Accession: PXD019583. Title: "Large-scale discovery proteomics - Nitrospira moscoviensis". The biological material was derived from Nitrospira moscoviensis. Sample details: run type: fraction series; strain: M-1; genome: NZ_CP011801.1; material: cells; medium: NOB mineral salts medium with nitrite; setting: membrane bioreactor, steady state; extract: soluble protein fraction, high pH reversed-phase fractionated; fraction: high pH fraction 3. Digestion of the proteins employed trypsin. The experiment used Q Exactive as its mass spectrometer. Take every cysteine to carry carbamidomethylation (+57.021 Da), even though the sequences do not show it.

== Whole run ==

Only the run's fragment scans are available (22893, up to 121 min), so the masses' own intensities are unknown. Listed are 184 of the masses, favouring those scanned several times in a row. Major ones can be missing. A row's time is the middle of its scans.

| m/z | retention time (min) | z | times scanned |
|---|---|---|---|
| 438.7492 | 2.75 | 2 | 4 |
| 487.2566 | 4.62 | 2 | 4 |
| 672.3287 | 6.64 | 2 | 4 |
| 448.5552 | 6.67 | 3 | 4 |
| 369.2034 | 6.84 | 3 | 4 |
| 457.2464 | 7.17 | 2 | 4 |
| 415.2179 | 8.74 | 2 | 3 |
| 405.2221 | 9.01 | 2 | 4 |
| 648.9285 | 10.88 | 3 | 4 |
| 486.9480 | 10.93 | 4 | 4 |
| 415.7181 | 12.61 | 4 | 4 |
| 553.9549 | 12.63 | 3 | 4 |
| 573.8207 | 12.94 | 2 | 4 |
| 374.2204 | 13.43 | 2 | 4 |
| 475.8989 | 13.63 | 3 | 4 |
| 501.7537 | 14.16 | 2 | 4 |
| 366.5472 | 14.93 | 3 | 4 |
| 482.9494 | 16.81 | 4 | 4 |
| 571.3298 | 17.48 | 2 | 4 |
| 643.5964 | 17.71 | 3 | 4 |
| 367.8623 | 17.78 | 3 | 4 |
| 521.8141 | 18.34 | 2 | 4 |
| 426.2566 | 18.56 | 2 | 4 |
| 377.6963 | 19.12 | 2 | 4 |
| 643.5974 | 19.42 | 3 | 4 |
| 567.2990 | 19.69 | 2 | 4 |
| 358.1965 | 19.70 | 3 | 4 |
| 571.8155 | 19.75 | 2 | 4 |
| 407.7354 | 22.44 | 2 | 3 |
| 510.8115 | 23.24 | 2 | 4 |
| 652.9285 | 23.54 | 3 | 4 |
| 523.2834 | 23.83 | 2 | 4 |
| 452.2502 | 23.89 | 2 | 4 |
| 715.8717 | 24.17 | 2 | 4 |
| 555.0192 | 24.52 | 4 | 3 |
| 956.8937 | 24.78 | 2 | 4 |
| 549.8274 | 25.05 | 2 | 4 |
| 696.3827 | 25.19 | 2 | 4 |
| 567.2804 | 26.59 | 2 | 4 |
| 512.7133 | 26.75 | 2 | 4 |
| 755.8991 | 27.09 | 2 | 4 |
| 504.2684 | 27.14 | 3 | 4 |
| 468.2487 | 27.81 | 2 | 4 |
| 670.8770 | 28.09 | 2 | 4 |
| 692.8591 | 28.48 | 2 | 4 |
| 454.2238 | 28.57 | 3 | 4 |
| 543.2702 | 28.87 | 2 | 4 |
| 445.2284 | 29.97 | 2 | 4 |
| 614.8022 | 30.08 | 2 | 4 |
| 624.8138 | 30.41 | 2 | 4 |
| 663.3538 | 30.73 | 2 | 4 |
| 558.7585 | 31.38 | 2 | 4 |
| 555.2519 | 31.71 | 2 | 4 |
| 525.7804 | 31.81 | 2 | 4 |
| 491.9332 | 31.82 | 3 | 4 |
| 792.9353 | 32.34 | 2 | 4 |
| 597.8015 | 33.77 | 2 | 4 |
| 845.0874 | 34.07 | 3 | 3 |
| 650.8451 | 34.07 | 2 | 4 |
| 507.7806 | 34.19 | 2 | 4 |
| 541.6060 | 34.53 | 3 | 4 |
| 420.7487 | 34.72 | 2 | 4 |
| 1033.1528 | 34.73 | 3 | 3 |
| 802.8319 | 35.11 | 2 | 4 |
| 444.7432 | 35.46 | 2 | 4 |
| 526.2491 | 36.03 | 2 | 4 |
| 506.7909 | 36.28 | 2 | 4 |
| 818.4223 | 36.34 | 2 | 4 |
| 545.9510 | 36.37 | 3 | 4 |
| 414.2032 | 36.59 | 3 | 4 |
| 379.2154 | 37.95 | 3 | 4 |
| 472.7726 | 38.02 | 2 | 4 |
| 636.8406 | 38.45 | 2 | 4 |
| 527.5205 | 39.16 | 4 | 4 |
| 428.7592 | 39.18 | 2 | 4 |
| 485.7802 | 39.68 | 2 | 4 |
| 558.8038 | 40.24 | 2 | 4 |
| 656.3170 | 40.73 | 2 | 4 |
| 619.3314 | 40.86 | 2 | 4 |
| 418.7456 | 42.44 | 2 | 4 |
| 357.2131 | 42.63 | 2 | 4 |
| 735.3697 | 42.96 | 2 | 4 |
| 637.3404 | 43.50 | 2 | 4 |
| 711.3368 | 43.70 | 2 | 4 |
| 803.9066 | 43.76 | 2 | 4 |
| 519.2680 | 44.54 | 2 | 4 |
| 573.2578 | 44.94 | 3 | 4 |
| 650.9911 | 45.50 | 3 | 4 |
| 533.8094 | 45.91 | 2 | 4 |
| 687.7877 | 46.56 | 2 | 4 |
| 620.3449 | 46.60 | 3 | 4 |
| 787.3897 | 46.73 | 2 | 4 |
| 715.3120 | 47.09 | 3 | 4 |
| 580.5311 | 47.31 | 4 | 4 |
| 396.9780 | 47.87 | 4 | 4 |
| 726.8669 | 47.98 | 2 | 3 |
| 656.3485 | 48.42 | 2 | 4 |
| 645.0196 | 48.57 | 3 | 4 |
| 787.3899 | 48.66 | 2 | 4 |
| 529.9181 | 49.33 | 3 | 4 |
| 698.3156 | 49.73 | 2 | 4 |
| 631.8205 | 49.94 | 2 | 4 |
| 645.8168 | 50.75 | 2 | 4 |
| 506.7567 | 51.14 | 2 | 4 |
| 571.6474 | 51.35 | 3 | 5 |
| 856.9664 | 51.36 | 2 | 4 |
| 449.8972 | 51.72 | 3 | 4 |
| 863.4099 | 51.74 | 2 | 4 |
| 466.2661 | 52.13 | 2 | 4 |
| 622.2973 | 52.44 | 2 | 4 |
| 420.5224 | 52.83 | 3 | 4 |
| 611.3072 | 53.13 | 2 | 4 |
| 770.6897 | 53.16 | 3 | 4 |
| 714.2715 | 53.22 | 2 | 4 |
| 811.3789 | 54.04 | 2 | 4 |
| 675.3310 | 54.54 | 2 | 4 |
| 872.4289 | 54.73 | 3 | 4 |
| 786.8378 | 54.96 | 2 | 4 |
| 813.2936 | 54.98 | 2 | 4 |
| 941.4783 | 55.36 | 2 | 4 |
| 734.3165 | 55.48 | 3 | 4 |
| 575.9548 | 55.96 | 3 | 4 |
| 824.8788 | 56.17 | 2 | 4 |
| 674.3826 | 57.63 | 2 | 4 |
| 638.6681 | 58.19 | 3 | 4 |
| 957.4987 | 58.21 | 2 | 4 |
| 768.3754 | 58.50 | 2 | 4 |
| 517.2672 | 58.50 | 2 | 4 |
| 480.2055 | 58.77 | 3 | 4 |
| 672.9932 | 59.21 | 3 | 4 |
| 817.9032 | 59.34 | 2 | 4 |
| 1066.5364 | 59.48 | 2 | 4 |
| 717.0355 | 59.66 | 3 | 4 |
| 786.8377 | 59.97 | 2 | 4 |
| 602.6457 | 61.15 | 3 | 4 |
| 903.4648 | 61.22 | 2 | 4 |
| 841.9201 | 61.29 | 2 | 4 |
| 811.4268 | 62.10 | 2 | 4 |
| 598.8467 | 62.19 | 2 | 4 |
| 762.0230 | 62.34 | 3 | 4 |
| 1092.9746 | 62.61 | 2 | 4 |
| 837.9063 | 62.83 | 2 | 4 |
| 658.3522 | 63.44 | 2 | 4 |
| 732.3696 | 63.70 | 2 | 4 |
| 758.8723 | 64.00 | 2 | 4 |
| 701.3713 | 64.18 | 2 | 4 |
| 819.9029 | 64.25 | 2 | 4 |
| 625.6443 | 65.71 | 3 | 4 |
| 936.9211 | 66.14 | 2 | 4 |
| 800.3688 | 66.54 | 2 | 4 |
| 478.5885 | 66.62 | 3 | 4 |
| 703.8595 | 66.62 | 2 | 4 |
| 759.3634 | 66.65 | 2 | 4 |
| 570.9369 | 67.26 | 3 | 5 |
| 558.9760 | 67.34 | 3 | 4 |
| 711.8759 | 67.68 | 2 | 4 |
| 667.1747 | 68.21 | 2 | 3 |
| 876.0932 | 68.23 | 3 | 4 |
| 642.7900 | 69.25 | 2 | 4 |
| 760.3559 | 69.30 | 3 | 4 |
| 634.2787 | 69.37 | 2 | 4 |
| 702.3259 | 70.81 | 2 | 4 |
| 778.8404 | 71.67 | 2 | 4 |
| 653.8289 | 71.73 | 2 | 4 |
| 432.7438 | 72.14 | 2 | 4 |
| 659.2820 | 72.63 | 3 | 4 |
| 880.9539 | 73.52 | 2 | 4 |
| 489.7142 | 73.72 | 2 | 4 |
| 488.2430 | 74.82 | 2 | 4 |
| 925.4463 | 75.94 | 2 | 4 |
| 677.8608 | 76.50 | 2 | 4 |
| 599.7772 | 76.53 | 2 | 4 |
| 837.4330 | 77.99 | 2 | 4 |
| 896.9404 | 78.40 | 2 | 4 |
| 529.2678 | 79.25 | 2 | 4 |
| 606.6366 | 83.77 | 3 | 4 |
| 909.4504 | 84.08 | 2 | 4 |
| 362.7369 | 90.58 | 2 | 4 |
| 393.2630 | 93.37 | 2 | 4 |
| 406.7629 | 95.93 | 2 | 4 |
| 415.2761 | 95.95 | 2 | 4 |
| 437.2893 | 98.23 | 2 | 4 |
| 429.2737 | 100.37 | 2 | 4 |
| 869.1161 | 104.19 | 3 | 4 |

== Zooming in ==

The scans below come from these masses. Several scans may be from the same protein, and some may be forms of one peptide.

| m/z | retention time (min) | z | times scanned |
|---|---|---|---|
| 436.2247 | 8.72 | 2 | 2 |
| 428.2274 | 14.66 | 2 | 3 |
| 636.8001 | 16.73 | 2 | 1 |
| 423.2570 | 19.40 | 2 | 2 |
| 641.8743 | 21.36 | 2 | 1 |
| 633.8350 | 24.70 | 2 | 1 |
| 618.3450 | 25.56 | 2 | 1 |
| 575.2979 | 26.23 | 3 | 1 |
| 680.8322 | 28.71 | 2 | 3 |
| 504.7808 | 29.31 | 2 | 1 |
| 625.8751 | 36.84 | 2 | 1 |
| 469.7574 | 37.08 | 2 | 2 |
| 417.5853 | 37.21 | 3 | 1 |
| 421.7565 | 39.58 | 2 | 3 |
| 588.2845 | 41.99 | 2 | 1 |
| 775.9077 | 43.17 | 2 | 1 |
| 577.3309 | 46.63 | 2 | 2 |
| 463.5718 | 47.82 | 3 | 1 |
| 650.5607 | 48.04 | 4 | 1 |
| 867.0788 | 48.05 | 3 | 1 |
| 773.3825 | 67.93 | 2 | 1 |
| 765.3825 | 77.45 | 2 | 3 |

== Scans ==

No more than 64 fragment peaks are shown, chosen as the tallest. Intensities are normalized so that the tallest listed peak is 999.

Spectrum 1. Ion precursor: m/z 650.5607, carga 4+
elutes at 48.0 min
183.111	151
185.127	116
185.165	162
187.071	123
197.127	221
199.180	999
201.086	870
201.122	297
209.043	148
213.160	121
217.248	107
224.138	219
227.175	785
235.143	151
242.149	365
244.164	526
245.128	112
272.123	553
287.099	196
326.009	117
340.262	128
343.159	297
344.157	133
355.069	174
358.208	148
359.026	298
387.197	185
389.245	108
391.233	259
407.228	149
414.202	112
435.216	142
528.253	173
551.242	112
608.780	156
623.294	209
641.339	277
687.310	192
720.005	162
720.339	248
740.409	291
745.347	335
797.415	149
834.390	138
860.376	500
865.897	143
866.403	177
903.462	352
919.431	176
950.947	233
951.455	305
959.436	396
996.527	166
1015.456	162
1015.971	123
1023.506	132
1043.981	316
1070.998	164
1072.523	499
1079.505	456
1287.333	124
Best hit: AEAAVAGEGIARPIMIDCSHDNSSK
Confidence: good, 90%
Competing matches: n/a
Protein: Phospho-2-dehydro-3-deoxyheptonate aldolase (aroF, A0A0K2GFW6)
Peaks accounted for:
201.086 → b2
242.149 → int. AAV
272.123 → b3
343.159 → b4
344.157 → y6^2
435.216 → y4
687.310 → y6
720.005 → y20^3
720.339 → y20^3 M+1
865.897 → y15^2
866.403 → y15^2 M+1
950.947 → y17^2
951.455 → y17^2 M+1
1015.456 → y18^2
1043.981 → y19^2
1070.998 → y20-NH3^2
1079.505 → y20^2
Likely interfering peptide: LILVDTQEPDR, 2+, precursor 649.85. Ions: b2 227.175, y3 387.197, y6 745.347, y7 860.376, y8 959.436, y9 1072.523

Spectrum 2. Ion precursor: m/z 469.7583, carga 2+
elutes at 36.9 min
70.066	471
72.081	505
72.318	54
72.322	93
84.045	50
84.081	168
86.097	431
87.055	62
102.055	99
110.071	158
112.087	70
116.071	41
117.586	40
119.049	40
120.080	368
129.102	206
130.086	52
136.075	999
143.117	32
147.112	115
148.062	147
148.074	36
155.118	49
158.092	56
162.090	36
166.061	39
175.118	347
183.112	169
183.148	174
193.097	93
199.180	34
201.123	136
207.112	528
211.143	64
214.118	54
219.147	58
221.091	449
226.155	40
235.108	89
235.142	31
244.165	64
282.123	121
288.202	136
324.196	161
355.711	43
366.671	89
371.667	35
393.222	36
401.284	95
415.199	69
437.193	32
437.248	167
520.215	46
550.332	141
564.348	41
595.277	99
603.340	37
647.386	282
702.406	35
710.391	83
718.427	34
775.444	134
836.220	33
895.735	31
Best hit: YGAPIYVR
Confidence: firm, 99%
Competing matches: n/a
Protein: 4-hydroxy-3-methylbut-2-enyl diphosphate reductase (ispH, A0A0K2G964)
Peaks accounted for:
70.066 → imm. P
72.081 → imm. V
86.097 → imm. L/I
112.087 → imm. R-NH3
136.075 → imm. Y
158.092 → y1-NH3
175.118 → y1
183.148 → int. PI-CO
193.097 → a2
211.143 → int. PI
221.091 → b2
324.196 → y5^2
437.248 → y3
550.332 → y4
647.386 → y5
718.427 → y6
775.444 → y7

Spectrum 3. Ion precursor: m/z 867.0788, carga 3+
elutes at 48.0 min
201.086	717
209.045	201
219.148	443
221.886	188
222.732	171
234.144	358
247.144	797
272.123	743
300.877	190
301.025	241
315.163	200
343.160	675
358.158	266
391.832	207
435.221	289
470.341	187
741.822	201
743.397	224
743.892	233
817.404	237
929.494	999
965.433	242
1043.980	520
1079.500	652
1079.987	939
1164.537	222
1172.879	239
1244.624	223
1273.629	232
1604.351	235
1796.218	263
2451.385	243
Same neutral mass as scan 1, at another charge and at about the same time. Recurring here: that scan's b2, b3, b4, y4, y19^2 and y20^2.
Best hit: AEAAVAGEGIARPIMIDCSHDNSSK
Confidence: good, 90%
Competing matches: n/a
Protein: Phospho-2-dehydro-3-deoxyheptonate aldolase (aroF, A0A0K2GFW6)
Peaks accounted for:
201.086 → b2
234.144 → y2
272.123 → b3
315.163 → a4
343.160 → b4
435.221 → y4
1043.980 → y19^2
1079.500 → y20^2

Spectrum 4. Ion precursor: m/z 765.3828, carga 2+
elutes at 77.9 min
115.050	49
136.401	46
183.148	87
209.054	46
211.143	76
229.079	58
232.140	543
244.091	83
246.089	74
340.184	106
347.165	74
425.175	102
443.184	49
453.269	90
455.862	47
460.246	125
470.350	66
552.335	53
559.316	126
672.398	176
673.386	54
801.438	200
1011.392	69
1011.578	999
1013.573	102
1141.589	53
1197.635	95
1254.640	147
Best hit: SGMGGEPLELVIDGR
Confidence: firm, 99%
Competing matches: n/a
Protein: Uncharacterized protein (NITMOv2_1458, A0A0K2GAB3)
Peaks accounted for:
115.050 → int. GG
183.148 → int. PL-CO
211.143 → int. PL
232.140 → y2
244.091 → int. GGE
246.089 → int. GMG
340.184 → int. EPL
347.165 → y3
453.269 → int. PLEL
460.246 → y4
552.335 → int. PLELV
559.316 → y5
672.398 → y6
801.438 → y7
1011.578 → y9
1197.635 → y11
1254.640 → y12

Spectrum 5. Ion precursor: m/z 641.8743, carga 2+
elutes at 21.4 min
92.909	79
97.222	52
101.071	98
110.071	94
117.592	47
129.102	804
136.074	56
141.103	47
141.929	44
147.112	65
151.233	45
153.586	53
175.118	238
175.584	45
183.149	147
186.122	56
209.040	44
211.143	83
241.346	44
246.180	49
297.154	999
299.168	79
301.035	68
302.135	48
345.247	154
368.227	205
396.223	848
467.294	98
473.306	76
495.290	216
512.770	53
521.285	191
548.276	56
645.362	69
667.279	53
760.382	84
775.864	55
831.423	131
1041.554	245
Best hit: LKPLADNLKDR
Confidence: firm, 99%
Competing matches: n/a
Protein: Phospho-2-dehydro-3-deoxyheptonate aldolase (aroF, A0A0K2GFW6)
Peaks accounted for:
175.118 → y1
512.770 → y9-NH3^2
521.285 → y9^2
645.362 → y5
760.382 → y6
831.423 → y7
1041.554 → y9

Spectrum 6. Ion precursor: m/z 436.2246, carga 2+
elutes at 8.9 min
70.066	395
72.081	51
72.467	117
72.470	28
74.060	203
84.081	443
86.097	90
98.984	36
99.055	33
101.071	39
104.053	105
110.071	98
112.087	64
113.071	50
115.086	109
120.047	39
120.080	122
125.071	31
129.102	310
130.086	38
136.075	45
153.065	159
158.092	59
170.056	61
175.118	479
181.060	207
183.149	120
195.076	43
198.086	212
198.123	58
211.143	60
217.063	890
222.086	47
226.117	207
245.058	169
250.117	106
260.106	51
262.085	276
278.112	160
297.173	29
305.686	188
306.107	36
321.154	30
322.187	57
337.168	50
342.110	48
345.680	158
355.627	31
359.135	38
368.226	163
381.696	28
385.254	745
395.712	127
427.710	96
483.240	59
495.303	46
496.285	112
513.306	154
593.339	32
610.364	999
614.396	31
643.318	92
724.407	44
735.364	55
Best hit: M[+15.9949]NPQPIR
Confidence: firm, 99%
Competing matches: n/a
Protein: Transcriptional regulatory protein DevR (DosR) (devR, A0A0K2G7Q0)
Peaks accounted for:
70.066 → imm. P
86.097 → imm. L/I
101.071 → imm. Q
104.053 → imm. M
112.087 → imm. R-NH3
120.047 → a1
158.092 → y1-NH3
175.118 → y1
183.149 → int. PI-CO
198.086 → b2-CH4SO
198.123 → int. PQ-CO
211.143 → int. PI
226.117 → int. PQ
245.058 → b2-NH3
262.085 → b2
297.173 → y5-NH3^2
305.686 → y5^2
342.110 → b3-NH3
359.135 → b3
368.226 → y3-NH3
385.254 → y3
427.710 → parent-NH3^2
495.303 → y4-H2O
496.285 → y4-NH3
593.339 → y5-NH3
610.364 → y5
724.407 → y6

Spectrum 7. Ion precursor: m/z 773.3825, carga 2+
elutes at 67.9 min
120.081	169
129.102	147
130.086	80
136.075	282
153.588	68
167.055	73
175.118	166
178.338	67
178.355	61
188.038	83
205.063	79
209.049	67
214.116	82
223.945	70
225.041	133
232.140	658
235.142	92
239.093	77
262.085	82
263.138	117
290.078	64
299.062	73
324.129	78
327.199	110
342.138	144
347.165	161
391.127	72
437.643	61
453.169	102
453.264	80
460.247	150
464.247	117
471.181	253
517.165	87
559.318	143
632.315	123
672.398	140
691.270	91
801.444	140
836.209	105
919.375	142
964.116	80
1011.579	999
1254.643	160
Relative to scan 4, the neutral mass is about 16.00 Da heavier. The peaks in common include that scan's y2, y3, y4, y5, y6, y7 and y9.
Best hit: SGM[+15.9949]GGEPLELVIDGR
Confidence: firm, 99%
Competing matches: n/a
Protein: Uncharacterized protein (NITMOv2_1458, A0A0K2GAB3)
Peaks accounted for:
175.118 → y1
205.063 → int. GM[+15.9949]
232.140 → y2
262.085 → int. GM[+15.9949]G
342.138 → b5-CH4SO
347.165 → y3
391.127 → int. M[+15.9949]GGE
460.247 → y4
471.181 → b6-CH4SO
517.165 → b6-H2O
559.318 → y5
672.398 → y6
801.444 → y7
1011.579 → y9

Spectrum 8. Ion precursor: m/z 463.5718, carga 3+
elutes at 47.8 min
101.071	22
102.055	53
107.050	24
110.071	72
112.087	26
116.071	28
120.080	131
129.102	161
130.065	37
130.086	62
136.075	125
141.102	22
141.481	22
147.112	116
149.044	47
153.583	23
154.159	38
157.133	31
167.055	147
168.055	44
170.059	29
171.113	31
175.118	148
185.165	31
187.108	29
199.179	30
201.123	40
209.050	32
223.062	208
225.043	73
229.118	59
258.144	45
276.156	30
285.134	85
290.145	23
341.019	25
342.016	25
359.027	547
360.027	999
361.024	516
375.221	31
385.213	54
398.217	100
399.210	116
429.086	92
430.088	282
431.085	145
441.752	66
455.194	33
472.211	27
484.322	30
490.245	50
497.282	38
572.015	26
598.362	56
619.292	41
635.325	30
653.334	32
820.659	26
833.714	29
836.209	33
Best hit: FHLVSSVEDVEK
Confidence: good, 90%
Competing matches: n/a
Protein: 4-hydroxy-3-methylbut-2-enyl diphosphate reductase (ispH, A0A0K2G964)
Peaks accounted for:
102.055 → imm. E
110.071 → imm. H
120.080 → imm. F
129.102 → y1-H2O
130.086 → y1-NH3
147.112 → y1
258.144 → y2-H2O
276.156 → y2
285.134 → b2
375.221 → y3
398.217 → b3
490.245 → y4
497.282 → b4
619.292 → y5
653.334 → b6-H2O

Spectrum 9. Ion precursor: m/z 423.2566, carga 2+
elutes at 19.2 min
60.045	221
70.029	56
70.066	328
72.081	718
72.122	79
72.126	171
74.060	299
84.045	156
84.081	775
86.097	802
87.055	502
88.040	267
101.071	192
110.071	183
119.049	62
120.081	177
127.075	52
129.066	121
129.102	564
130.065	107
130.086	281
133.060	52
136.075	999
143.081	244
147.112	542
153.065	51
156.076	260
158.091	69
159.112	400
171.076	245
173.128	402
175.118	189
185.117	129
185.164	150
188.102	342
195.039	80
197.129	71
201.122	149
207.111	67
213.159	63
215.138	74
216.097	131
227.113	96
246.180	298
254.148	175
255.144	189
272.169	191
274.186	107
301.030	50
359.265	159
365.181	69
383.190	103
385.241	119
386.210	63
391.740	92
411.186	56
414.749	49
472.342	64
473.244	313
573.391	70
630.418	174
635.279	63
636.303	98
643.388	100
Best hit: NTGTLLVK
Confidence: firm, 99%
Competing matches: n/a
Protein: Uncharacterized protein (NITMOv2_1458, A0A0K2GAB3)
Peaks accounted for:
72.081 → imm. V
74.060 → imm. T
84.081 → imm. K-NH3
86.097 → imm. L/I
87.055 → a1
129.102 → y1-H2O
130.086 → y1-NH3
147.112 → y1
188.102 → a2
216.097 → b2
246.180 → y2
359.265 → y3
385.241 → int. GTLL
414.749 → parent-NH3^2
472.342 → y4
573.391 → y5
630.418 → y6

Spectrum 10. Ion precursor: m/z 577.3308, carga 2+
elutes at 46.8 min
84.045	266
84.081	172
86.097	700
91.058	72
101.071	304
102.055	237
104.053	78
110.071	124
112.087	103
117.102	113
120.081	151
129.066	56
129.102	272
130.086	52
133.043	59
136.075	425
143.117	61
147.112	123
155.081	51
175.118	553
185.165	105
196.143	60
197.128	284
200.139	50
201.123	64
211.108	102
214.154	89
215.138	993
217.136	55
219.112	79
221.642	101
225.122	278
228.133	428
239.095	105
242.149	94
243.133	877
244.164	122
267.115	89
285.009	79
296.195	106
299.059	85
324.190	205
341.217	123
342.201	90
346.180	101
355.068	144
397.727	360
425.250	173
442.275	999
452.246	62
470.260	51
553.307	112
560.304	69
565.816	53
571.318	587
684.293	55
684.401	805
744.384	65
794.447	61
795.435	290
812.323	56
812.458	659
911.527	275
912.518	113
Best hit: ELVQIEPAVR
Confidence: firm, 99%
Competing matches: n/a
Protein: 4-hydroxy-3-methylbut-2-enyl diphosphate reductase (ispH, A0A0K2G964)
Peaks accounted for:
84.045 → imm. E-H2O
86.097 → imm. L/I
101.071 → imm. Q
102.055 → a1
112.087 → imm. R-NH3
175.118 → y1
200.139 → int. VQ-CO
214.154 → int. QI-CO
215.138 → a2
225.122 → b2-H2O
228.133 → int. VQ
242.149 → int. QI
243.133 → b2
324.190 → b3-H2O
341.217 → int. LVQ
342.201 → b3
397.727 → y7-H2O^2
425.250 → y4-NH3
442.275 → y4
452.246 → b4-H2O
470.260 → b4
553.307 → y5-H2O
571.318 → y5
684.401 → y6
794.447 → y7-H2O
795.435 → y7-NH3
812.458 → y7
911.527 → y8

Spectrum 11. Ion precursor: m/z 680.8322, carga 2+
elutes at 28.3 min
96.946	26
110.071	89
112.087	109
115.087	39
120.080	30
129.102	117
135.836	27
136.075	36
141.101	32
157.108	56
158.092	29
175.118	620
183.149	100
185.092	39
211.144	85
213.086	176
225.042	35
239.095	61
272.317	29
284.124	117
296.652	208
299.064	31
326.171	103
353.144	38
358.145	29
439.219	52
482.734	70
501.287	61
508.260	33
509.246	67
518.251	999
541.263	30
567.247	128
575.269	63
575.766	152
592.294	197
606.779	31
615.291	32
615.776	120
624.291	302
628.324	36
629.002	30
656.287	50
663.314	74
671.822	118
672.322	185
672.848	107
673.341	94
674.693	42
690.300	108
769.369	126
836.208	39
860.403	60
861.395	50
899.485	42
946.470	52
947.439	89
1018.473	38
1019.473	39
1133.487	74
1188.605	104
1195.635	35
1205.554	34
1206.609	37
Best hit: LPDASGIDTCRR
Confidence: firm, 99%
Competing matches: n/a
Protein: Transcriptional regulatory protein DevR (DosR) (devR, A0A0K2G7Q0)
Peaks accounted for:
112.087 → imm. R-NH3
157.108 → y1-H2O
158.092 → y1-NH3
175.118 → y1
183.149 → a2
185.092 → int. PD-CO
211.144 → b2
213.086 → int. PD
284.124 → int. PDA
326.171 → b3
439.219 → y7^2
482.734 → y8^2
509.246 → y9-H2O^2
518.251 → y9^2
541.263 → b6
567.247 → y10-NH3^2
575.269 → y4-NH3
575.766 → y10^2
592.294 → y4
615.291 → y11-H2O^2
615.776 → y11-NH3^2
624.291 → y11^2
671.822 → parent-H2O^2
672.322 → parent-NH3^2
690.300 → y5-NH3
769.369 → b8
860.403 → y7-NH3
947.439 → y8-NH3
1018.473 → y9-NH3
1019.473 → y9-NH3 M+1
1133.487 → y10-NH3

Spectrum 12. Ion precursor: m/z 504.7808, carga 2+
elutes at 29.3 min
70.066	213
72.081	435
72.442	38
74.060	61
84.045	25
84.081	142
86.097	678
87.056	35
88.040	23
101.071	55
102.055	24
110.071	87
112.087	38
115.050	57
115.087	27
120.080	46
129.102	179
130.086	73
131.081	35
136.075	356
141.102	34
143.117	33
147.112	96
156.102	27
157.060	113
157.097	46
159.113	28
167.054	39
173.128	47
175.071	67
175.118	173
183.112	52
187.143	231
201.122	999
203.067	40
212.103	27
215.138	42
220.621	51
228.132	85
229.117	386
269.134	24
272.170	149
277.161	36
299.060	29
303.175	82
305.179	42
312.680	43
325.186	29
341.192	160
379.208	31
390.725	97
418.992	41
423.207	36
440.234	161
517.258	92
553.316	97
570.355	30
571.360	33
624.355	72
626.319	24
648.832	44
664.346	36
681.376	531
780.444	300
Best hit: DIVGALHQR
Confidence: firm, 99%
Competing matches: n/a
Protein: 4-hydroxy-3-methylbut-2-enyl diphosphate reductase (ispH, A0A0K2G964)
Peaks accounted for:
72.081 → imm. V
84.045 → imm. Q-NH3
86.097 → imm. L/I
88.040 → a1
101.071 → imm. Q
110.071 → imm. H
112.087 → imm. R-NH3
129.102 → int. VG-CO
157.097 → int. VG
175.118 → y1
201.122 → a2
228.132 → int. VGA
229.117 → b2
277.161 → y4^2
303.175 → y2
312.680 → y5^2
341.192 → y6^2
379.208 → int. LHQ
390.725 → y7^2
423.207 → y3-NH3
440.234 → y3
553.316 → y4
624.355 → y5
664.346 → y6-NH3
681.376 → y6
780.444 → y7

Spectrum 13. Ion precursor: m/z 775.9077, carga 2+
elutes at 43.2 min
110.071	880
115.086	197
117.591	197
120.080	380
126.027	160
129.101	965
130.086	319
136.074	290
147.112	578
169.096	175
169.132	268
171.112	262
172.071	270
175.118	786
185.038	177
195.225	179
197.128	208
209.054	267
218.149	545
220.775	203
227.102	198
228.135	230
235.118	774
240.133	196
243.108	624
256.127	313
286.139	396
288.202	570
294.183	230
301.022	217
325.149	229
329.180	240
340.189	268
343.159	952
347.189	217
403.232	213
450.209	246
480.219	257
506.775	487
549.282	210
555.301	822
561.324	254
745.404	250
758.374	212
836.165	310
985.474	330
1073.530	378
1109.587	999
Best hit: DGLGVPHQSVTIEAK
Confidence: firm, 99%
Competing matches: n/a
Protein: Uncharacterized protein (NITMOv2_1458, A0A0K2GAB3)
Peaks accounted for:
110.071 → imm. H
129.101 → y1-H2O
130.086 → y1-NH3
147.112 → y1
169.132 → int. VP-CO
171.112 → int. GL
197.128 → int. VP
218.149 → y2
228.135 → int. GLG
235.118 → int. PH
286.139 → b3
325.149 → b4-H2O
329.180 → y3-H2O
343.159 → b4
347.189 → y3
450.209 → int. PHQS
506.775 → y9^2
555.301 → y10^2
561.324 → y5
1073.530 → b11-H2O
1109.587 → y10

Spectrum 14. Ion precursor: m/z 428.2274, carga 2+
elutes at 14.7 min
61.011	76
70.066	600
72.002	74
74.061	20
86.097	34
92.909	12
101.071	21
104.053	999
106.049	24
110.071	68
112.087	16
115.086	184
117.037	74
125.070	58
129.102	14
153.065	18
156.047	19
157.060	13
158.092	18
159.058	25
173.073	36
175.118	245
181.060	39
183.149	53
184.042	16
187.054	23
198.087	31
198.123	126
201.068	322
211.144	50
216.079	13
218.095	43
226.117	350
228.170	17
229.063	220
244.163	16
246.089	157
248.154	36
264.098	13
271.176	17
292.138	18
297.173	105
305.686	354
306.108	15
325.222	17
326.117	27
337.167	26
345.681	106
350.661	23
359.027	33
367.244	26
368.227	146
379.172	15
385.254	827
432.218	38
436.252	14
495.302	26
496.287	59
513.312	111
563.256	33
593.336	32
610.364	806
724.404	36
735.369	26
Compared with scan 6, this peptide measures about 15.99 Da lighter. Recurring here: scan 6's y1, y3, y5, y5^2 and y6. Moved by the same mass: that scan's b2 to 246.089.
Best hit: MNPQPIR
Confidence: firm, 99%
Competing matches: n/a
Protein: Transcriptional regulatory protein DevR (DosR) (devR, A0A0K2G7Q0)
Peaks accounted for:
70.066 → imm. P
86.097 → imm. L/I
101.071 → imm. Q
104.053 → imm. M
112.087 → imm. R-NH3
158.092 → y1-NH3
175.118 → y1
183.149 → int. PI-CO
198.123 → int. PQ-CO
211.144 → int. PI
218.095 → a2
226.117 → int. PQ
229.063 → b2-NH3
246.089 → b2
271.176 → y2-NH3
297.173 → y5-NH3^2
305.686 → y5^2
326.117 → b3-NH3
367.244 → y3-H2O
368.227 → y3-NH3
385.254 → y3
436.252 → int. PQPI
495.302 → y4-H2O
496.287 → y4-NH3
513.312 → y4
593.336 → y5-NH3
610.364 → y5
724.404 → y6

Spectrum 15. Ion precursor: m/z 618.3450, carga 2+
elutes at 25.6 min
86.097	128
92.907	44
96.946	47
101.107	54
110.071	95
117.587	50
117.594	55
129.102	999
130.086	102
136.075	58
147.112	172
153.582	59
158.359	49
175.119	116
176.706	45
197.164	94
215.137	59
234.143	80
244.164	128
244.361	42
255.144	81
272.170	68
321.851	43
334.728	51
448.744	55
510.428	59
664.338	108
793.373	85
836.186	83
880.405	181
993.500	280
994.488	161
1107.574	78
Best hit: KILSEYTQPR selected as M+1
Confidence: firm, 99%
Competing matches: n/a
Protein: Cytochrome c-552/4 domain-containing protein (NITMOv2_3615, A0A0K2GHB7)
Peaks accounted for:
86.097 → imm. L/I
101.107 → a1
136.075 → imm. Y
175.119 → y1
255.144 → y2-NH3
272.170 → y2
664.338 → y5
793.373 → y6
880.405 → y7
993.500 → y8

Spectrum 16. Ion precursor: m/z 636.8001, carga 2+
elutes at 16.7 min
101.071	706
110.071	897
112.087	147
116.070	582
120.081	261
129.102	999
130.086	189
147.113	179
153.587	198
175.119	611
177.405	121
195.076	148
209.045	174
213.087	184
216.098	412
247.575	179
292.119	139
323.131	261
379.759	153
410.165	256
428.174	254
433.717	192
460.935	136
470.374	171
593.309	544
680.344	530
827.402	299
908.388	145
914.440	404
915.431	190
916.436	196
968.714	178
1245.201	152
Best hit: ETQSFSPSRHP
Confidence: firm, 99%
Competing matches: n/a
Protein: Transcriptional regulatory protein DevR (DosR) (devR, A0A0K2G7Q0)
Peaks accounted for:
101.071 → imm. Q
110.071 → imm. H
112.087 → imm. R-NH3
116.070 → y1
120.081 → imm. F
213.087 → b2-H2O
428.174 → b4-H2O
593.309 → y5
680.344 → y6
827.402 → y7
914.440 → y8

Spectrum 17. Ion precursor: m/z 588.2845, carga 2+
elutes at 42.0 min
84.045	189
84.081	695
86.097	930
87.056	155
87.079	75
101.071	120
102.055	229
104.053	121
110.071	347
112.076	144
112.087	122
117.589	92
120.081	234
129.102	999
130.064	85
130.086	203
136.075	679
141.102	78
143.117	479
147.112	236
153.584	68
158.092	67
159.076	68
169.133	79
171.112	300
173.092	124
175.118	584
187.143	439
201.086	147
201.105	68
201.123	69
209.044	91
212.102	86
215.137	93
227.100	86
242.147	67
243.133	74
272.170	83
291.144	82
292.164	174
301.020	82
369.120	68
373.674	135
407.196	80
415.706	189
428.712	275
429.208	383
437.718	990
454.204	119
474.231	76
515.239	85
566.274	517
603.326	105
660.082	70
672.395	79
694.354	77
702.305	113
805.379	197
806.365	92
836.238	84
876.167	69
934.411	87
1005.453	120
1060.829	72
Best hit: GIAESDIMSPR
Confidence: good, 90%
Competing matches: n/a
Protein: Phosphoenolpyruvate synthase (ppsA, A0A0K2G7D9)
Peaks accounted for:
84.045 → imm. E-H2O
86.097 → imm. L/I
102.055 → imm. E
104.053 → imm. M
112.087 → imm. R-NH3
143.117 → a2
158.092 → y1-NH3
171.112 → b2
175.118 → y1
242.147 → b3
272.170 → y2
603.326 → y5
805.379 → y7
934.411 → y8
1005.453 → y9

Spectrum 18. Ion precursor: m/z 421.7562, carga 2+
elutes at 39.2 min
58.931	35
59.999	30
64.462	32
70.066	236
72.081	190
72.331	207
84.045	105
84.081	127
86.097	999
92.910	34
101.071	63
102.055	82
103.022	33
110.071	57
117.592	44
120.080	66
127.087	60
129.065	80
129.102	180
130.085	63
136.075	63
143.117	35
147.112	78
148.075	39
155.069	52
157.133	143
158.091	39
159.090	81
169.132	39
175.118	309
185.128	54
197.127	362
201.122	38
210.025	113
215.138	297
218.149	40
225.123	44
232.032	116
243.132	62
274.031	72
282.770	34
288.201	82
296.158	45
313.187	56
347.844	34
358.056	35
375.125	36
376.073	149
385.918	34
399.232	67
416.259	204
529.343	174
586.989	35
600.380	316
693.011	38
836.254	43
Best hit: EIALQLR
Confidence: fair, 70%
Competing matches: ELALQLR [speculative, 25%]
Protein: Transcriptional regulatory protein DevR (DosR) (devR, A0A0K2G7Q0)
Peaks accounted for, taking the likeliest candidate:
84.045 → imm. E-H2O
86.097 → imm. L/I
101.071 → imm. Q
102.055 → a1
157.133 → int. IA-CO
158.091 → y1-NH3
175.118 → y1
185.128 → int. IA
215.138 → a2
225.123 → b2-H2O
243.132 → b2
288.201 → y2
296.158 → b3-H2O
313.187 → int. ALQ
399.232 → y3-NH3
416.259 → y3
529.343 → y4
600.380 → y5

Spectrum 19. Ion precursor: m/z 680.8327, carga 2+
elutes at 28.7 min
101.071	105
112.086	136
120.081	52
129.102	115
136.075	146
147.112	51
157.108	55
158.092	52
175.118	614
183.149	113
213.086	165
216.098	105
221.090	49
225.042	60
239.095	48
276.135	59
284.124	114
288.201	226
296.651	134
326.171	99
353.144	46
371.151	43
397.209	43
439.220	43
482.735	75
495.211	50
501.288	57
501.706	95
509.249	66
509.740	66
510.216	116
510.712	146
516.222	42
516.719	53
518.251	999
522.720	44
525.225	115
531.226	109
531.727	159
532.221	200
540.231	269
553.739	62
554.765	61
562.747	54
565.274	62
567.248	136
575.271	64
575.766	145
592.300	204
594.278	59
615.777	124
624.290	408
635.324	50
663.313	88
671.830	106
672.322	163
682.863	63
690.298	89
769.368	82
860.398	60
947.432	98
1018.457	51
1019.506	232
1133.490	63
The same precursor as scan 11 and at about the same time. The peaks in common include that scan's b8, y1, y4, y7^2, y8^2, y9^2, y10^2 and y11^2.
Best hit: LPDASGIDTCRR
Confidence: firm, 99%
Competing matches: n/a
Protein: Transcriptional regulatory protein DevR (DosR) (devR, A0A0K2G7Q0)
Peaks accounted for:
112.086 → imm. R-NH3
157.108 → y1-H2O
158.092 → y1-NH3
175.118 → y1
183.149 → a2
213.086 → int. PD
216.098 → int. ASG
284.124 → int. PDA
326.171 → b3
397.209 → b4
439.220 → y7^2
482.735 → y8^2
509.249 → y9-H2O^2
509.740 → y9-NH3^2
518.251 → y9^2
567.248 → y10-NH3^2
575.271 → y4-NH3
575.766 → y10^2
592.300 → y4
615.777 → y11-NH3^2
624.290 → y11^2
671.830 → parent-H2O^2
672.322 → parent-NH3^2
690.298 → y5-NH3
769.368 → b8
860.398 → y7-NH3
947.432 → y8-NH3
1018.457 → y9-NH3
1133.490 → y10-NH3

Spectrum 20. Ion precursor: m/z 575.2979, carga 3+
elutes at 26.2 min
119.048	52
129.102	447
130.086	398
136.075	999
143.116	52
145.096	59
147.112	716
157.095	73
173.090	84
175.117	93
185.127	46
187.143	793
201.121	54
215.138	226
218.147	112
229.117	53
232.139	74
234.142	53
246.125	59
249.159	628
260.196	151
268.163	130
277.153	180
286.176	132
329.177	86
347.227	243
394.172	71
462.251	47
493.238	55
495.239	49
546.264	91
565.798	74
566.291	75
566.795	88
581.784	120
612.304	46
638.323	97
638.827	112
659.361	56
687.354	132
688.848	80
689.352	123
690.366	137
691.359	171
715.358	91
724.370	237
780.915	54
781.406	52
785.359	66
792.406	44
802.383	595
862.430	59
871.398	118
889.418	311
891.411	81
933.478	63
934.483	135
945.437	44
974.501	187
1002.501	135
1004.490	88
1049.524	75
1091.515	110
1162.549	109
Best hit: YLATLASDKEREEAK
Confidence: firm, 99%
Competing matches: n/a
Protein: Cytochrome c-552/4 domain-containing protein (NITMOv2_3615, A0A0K2GHB7)
Peaks accounted for:
129.102 → y1-H2O
130.086 → y1-NH3
136.075 → imm. Y
145.096 → int. AT-CO
147.112 → y1
173.090 → int. AT
185.127 → int. LA
187.143 → int. TL-CO
201.121 → y2-NH3
215.138 → int. TL
218.147 → y2
249.159 → a2
268.163 → int. LAT-H2O
277.153 → b2
286.176 → int. LAT
329.177 → y3-H2O
546.264 → y9^2
581.784 → y10^2
638.323 → y11^2
638.827 → y11^2 M+1
688.848 → y12^2
689.352 → b12^2
715.358 → y13-H2O^2
724.370 → y13^2
780.915 → y14^2
1004.490 → y8
1091.515 → y9
1162.549 → y10

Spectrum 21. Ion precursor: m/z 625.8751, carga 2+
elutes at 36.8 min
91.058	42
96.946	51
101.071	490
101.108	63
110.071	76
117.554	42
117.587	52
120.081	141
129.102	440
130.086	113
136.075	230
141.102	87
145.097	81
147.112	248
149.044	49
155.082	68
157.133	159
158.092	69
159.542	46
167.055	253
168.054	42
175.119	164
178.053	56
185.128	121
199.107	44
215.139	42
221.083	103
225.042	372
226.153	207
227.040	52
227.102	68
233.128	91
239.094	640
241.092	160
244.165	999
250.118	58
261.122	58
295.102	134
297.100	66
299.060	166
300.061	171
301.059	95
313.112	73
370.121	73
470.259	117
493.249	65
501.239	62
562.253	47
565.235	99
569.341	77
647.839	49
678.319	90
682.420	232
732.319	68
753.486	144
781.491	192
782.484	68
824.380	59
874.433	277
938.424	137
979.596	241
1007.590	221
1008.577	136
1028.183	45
Best hit: RLEAVIVPEPK
Confidence: firm, 98%
Competing matches: n/a
Protein: Uncharacterized protein (NITMOv2_1458, A0A0K2GAB3)
Peaks accounted for:
101.108 → imm. K
129.102 → y1-H2O
130.086 → y1-NH3
147.112 → y1
226.153 → y2-H2O
244.165 → y2
470.259 → y4
569.341 → b5
682.420 → b6
781.491 → b7
979.596 → a9
1007.590 → b9

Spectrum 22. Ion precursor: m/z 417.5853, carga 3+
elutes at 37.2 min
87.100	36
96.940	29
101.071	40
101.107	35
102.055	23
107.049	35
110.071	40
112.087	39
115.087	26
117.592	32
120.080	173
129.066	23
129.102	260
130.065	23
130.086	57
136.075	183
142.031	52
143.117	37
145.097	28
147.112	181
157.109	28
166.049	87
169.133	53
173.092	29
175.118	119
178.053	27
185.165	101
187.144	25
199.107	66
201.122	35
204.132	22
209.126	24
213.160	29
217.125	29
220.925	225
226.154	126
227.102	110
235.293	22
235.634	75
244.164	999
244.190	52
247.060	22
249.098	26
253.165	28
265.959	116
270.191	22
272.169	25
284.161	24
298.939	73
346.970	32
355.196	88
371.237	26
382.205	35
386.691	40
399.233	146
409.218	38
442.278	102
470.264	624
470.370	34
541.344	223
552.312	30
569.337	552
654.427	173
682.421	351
Same neutral mass as scan 21, in a different charge state and at about the same time. The peaks in common include that scan's b5, b6, y1 and y2.
Best hit: RLEAVIVPEPK
Confidence: firm, 99%
Competing matches: n/a
Protein: Uncharacterized protein (NITMOv2_1458, A0A0K2GAB3)
Peaks accounted for:
101.107 → imm. K
102.055 → imm. E
112.087 → imm. R-NH3
129.102 → y1-H2O
130.086 → y1-NH3
147.112 → y1
185.165 → int. VI-CO
199.107 → int. PE-CO
213.160 → int. VI
226.154 → y2-H2O
227.102 → int. PE
235.634 → y4^2
244.164 → y2
253.165 → b2-NH3
270.191 → b2
355.196 → y3-H2O
371.237 → a3
382.205 → b3-NH3
399.233 → b3
541.344 → a5
552.312 → b5-NH3
569.337 → b5
654.427 → a6
682.421 → b6

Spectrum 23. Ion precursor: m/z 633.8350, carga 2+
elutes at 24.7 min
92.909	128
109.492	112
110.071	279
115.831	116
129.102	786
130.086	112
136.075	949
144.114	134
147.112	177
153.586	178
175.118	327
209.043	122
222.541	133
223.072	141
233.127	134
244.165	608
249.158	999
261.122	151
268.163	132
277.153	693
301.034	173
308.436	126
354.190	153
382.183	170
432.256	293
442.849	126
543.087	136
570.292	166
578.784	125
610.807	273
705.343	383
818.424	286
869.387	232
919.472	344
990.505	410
Best hit: YLATLASDKER
Confidence: firm, 99%
Competing matches: n/a
Protein: Cytochrome c-552/4 domain-containing protein (NITMOv2_3615, A0A0K2GHB7)
Peaks accounted for:
136.075 → imm. Y
175.118 → y1
249.158 → a2
277.153 → b2
432.256 → y3
705.343 → y6
818.424 → y7
919.472 → y8
990.505 → y9

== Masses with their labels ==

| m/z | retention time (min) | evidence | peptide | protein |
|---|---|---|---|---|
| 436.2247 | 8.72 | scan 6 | M[+15.9949]NPQPIR | devR |
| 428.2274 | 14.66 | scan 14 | MNPQPIR | devR |
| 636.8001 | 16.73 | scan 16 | ETQSFSPSRHP | devR |
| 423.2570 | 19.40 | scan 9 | NTGTLLVK | Uncharacterized protein (A0A0K2GAB3) |
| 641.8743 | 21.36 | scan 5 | LKPLADNLKDR | aroF |
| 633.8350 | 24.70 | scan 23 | YLATLASDKER | Cytochrome c-552/4 domain-containing protein (A0A0K2GHB7) |
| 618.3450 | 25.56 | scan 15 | KILSEYTQPR selected as M+1 | Cytochrome c-552/4 domain-containing protein (A0A0K2GHB7) |
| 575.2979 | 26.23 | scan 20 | YLATLASDKEREEAK | Cytochrome c-552/4 domain-containing protein (A0A0K2GHB7) |
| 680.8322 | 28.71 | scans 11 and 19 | LPDASGIDTCRR | devR |
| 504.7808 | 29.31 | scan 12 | DIVGALHQR | ispH |
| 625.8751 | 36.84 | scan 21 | RLEAVIVPEPK | Uncharacterized protein (A0A0K2GAB3) |
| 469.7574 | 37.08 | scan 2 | YGAPIYVR | ispH |
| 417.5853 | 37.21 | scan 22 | RLEAVIVPEPK | Uncharacterized protein (A0A0K2GAB3) |
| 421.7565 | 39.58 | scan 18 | EIALQLR (I or L uncertain) | devR |
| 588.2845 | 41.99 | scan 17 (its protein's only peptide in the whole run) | GIAESDIMSPR | ppsA (rests on one peptide) |
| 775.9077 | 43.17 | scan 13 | DGLGVPHQSVTIEAK | Uncharacterized protein (A0A0K2GAB3) |
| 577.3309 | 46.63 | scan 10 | ELVQIEPAVR | ispH |
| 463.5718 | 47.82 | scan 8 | FHLVSSVEDVEK | ispH |
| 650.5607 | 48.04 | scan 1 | AEAAVAGEGIARPIMIDCSHDNSSK | aroF |
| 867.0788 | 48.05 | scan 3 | AEAAVAGEGIARPIMIDCSHDNSSK | aroF |
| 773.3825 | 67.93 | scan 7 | SGM[+15.9949]GGEPLELVIDGR | Uncharacterized protein (A0A0K2GAB3) |
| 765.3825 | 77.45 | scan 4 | SGMGGEPLELVIDGR | Uncharacterized protein (A0A0K2GAB3) |

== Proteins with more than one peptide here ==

- Scans 1, 3 and 5: 2 peptides of Phospho-2-dehydro-3-deoxyheptonate aldolase (aroF, A0A0K2GFW6). These scans cover residues 77-87 and 251-275 of its 352 residues.
- Scans 2, 8, 10 and 12: 4 peptides of 4-hydroxy-3-methylbut-2-enyl diphosphate reductase (ispH, A0A0K2G964). These scans cover residues 29-36, 138-149, 173-181 and 304-313 of its 313 residues.
- Scans 4, 7, 9, 13, 21 and 22: 4 peptides of Uncharacterized protein (NITMOv2_1458, A0A0K2GAB3). These scans cover residues 29-51, 61-75 and 255-265 of its 287 residues.
- Scans 6, 11, 14, 16, 18 and 19: 4 peptides of Transcriptional regulatory protein DevR (DosR) (devR, A0A0K2G7Q0). These scans cover residues 1-7, 61-72, 176-182 and 214-224 of its 224 residues.
- Scans 15, 20 and 23: 3 peptides of Cytochrome c-552/4 domain-containing protein (NITMOv2_3615, A0A0K2GHB7). These scans cover residues 408-432 of its 441 residues.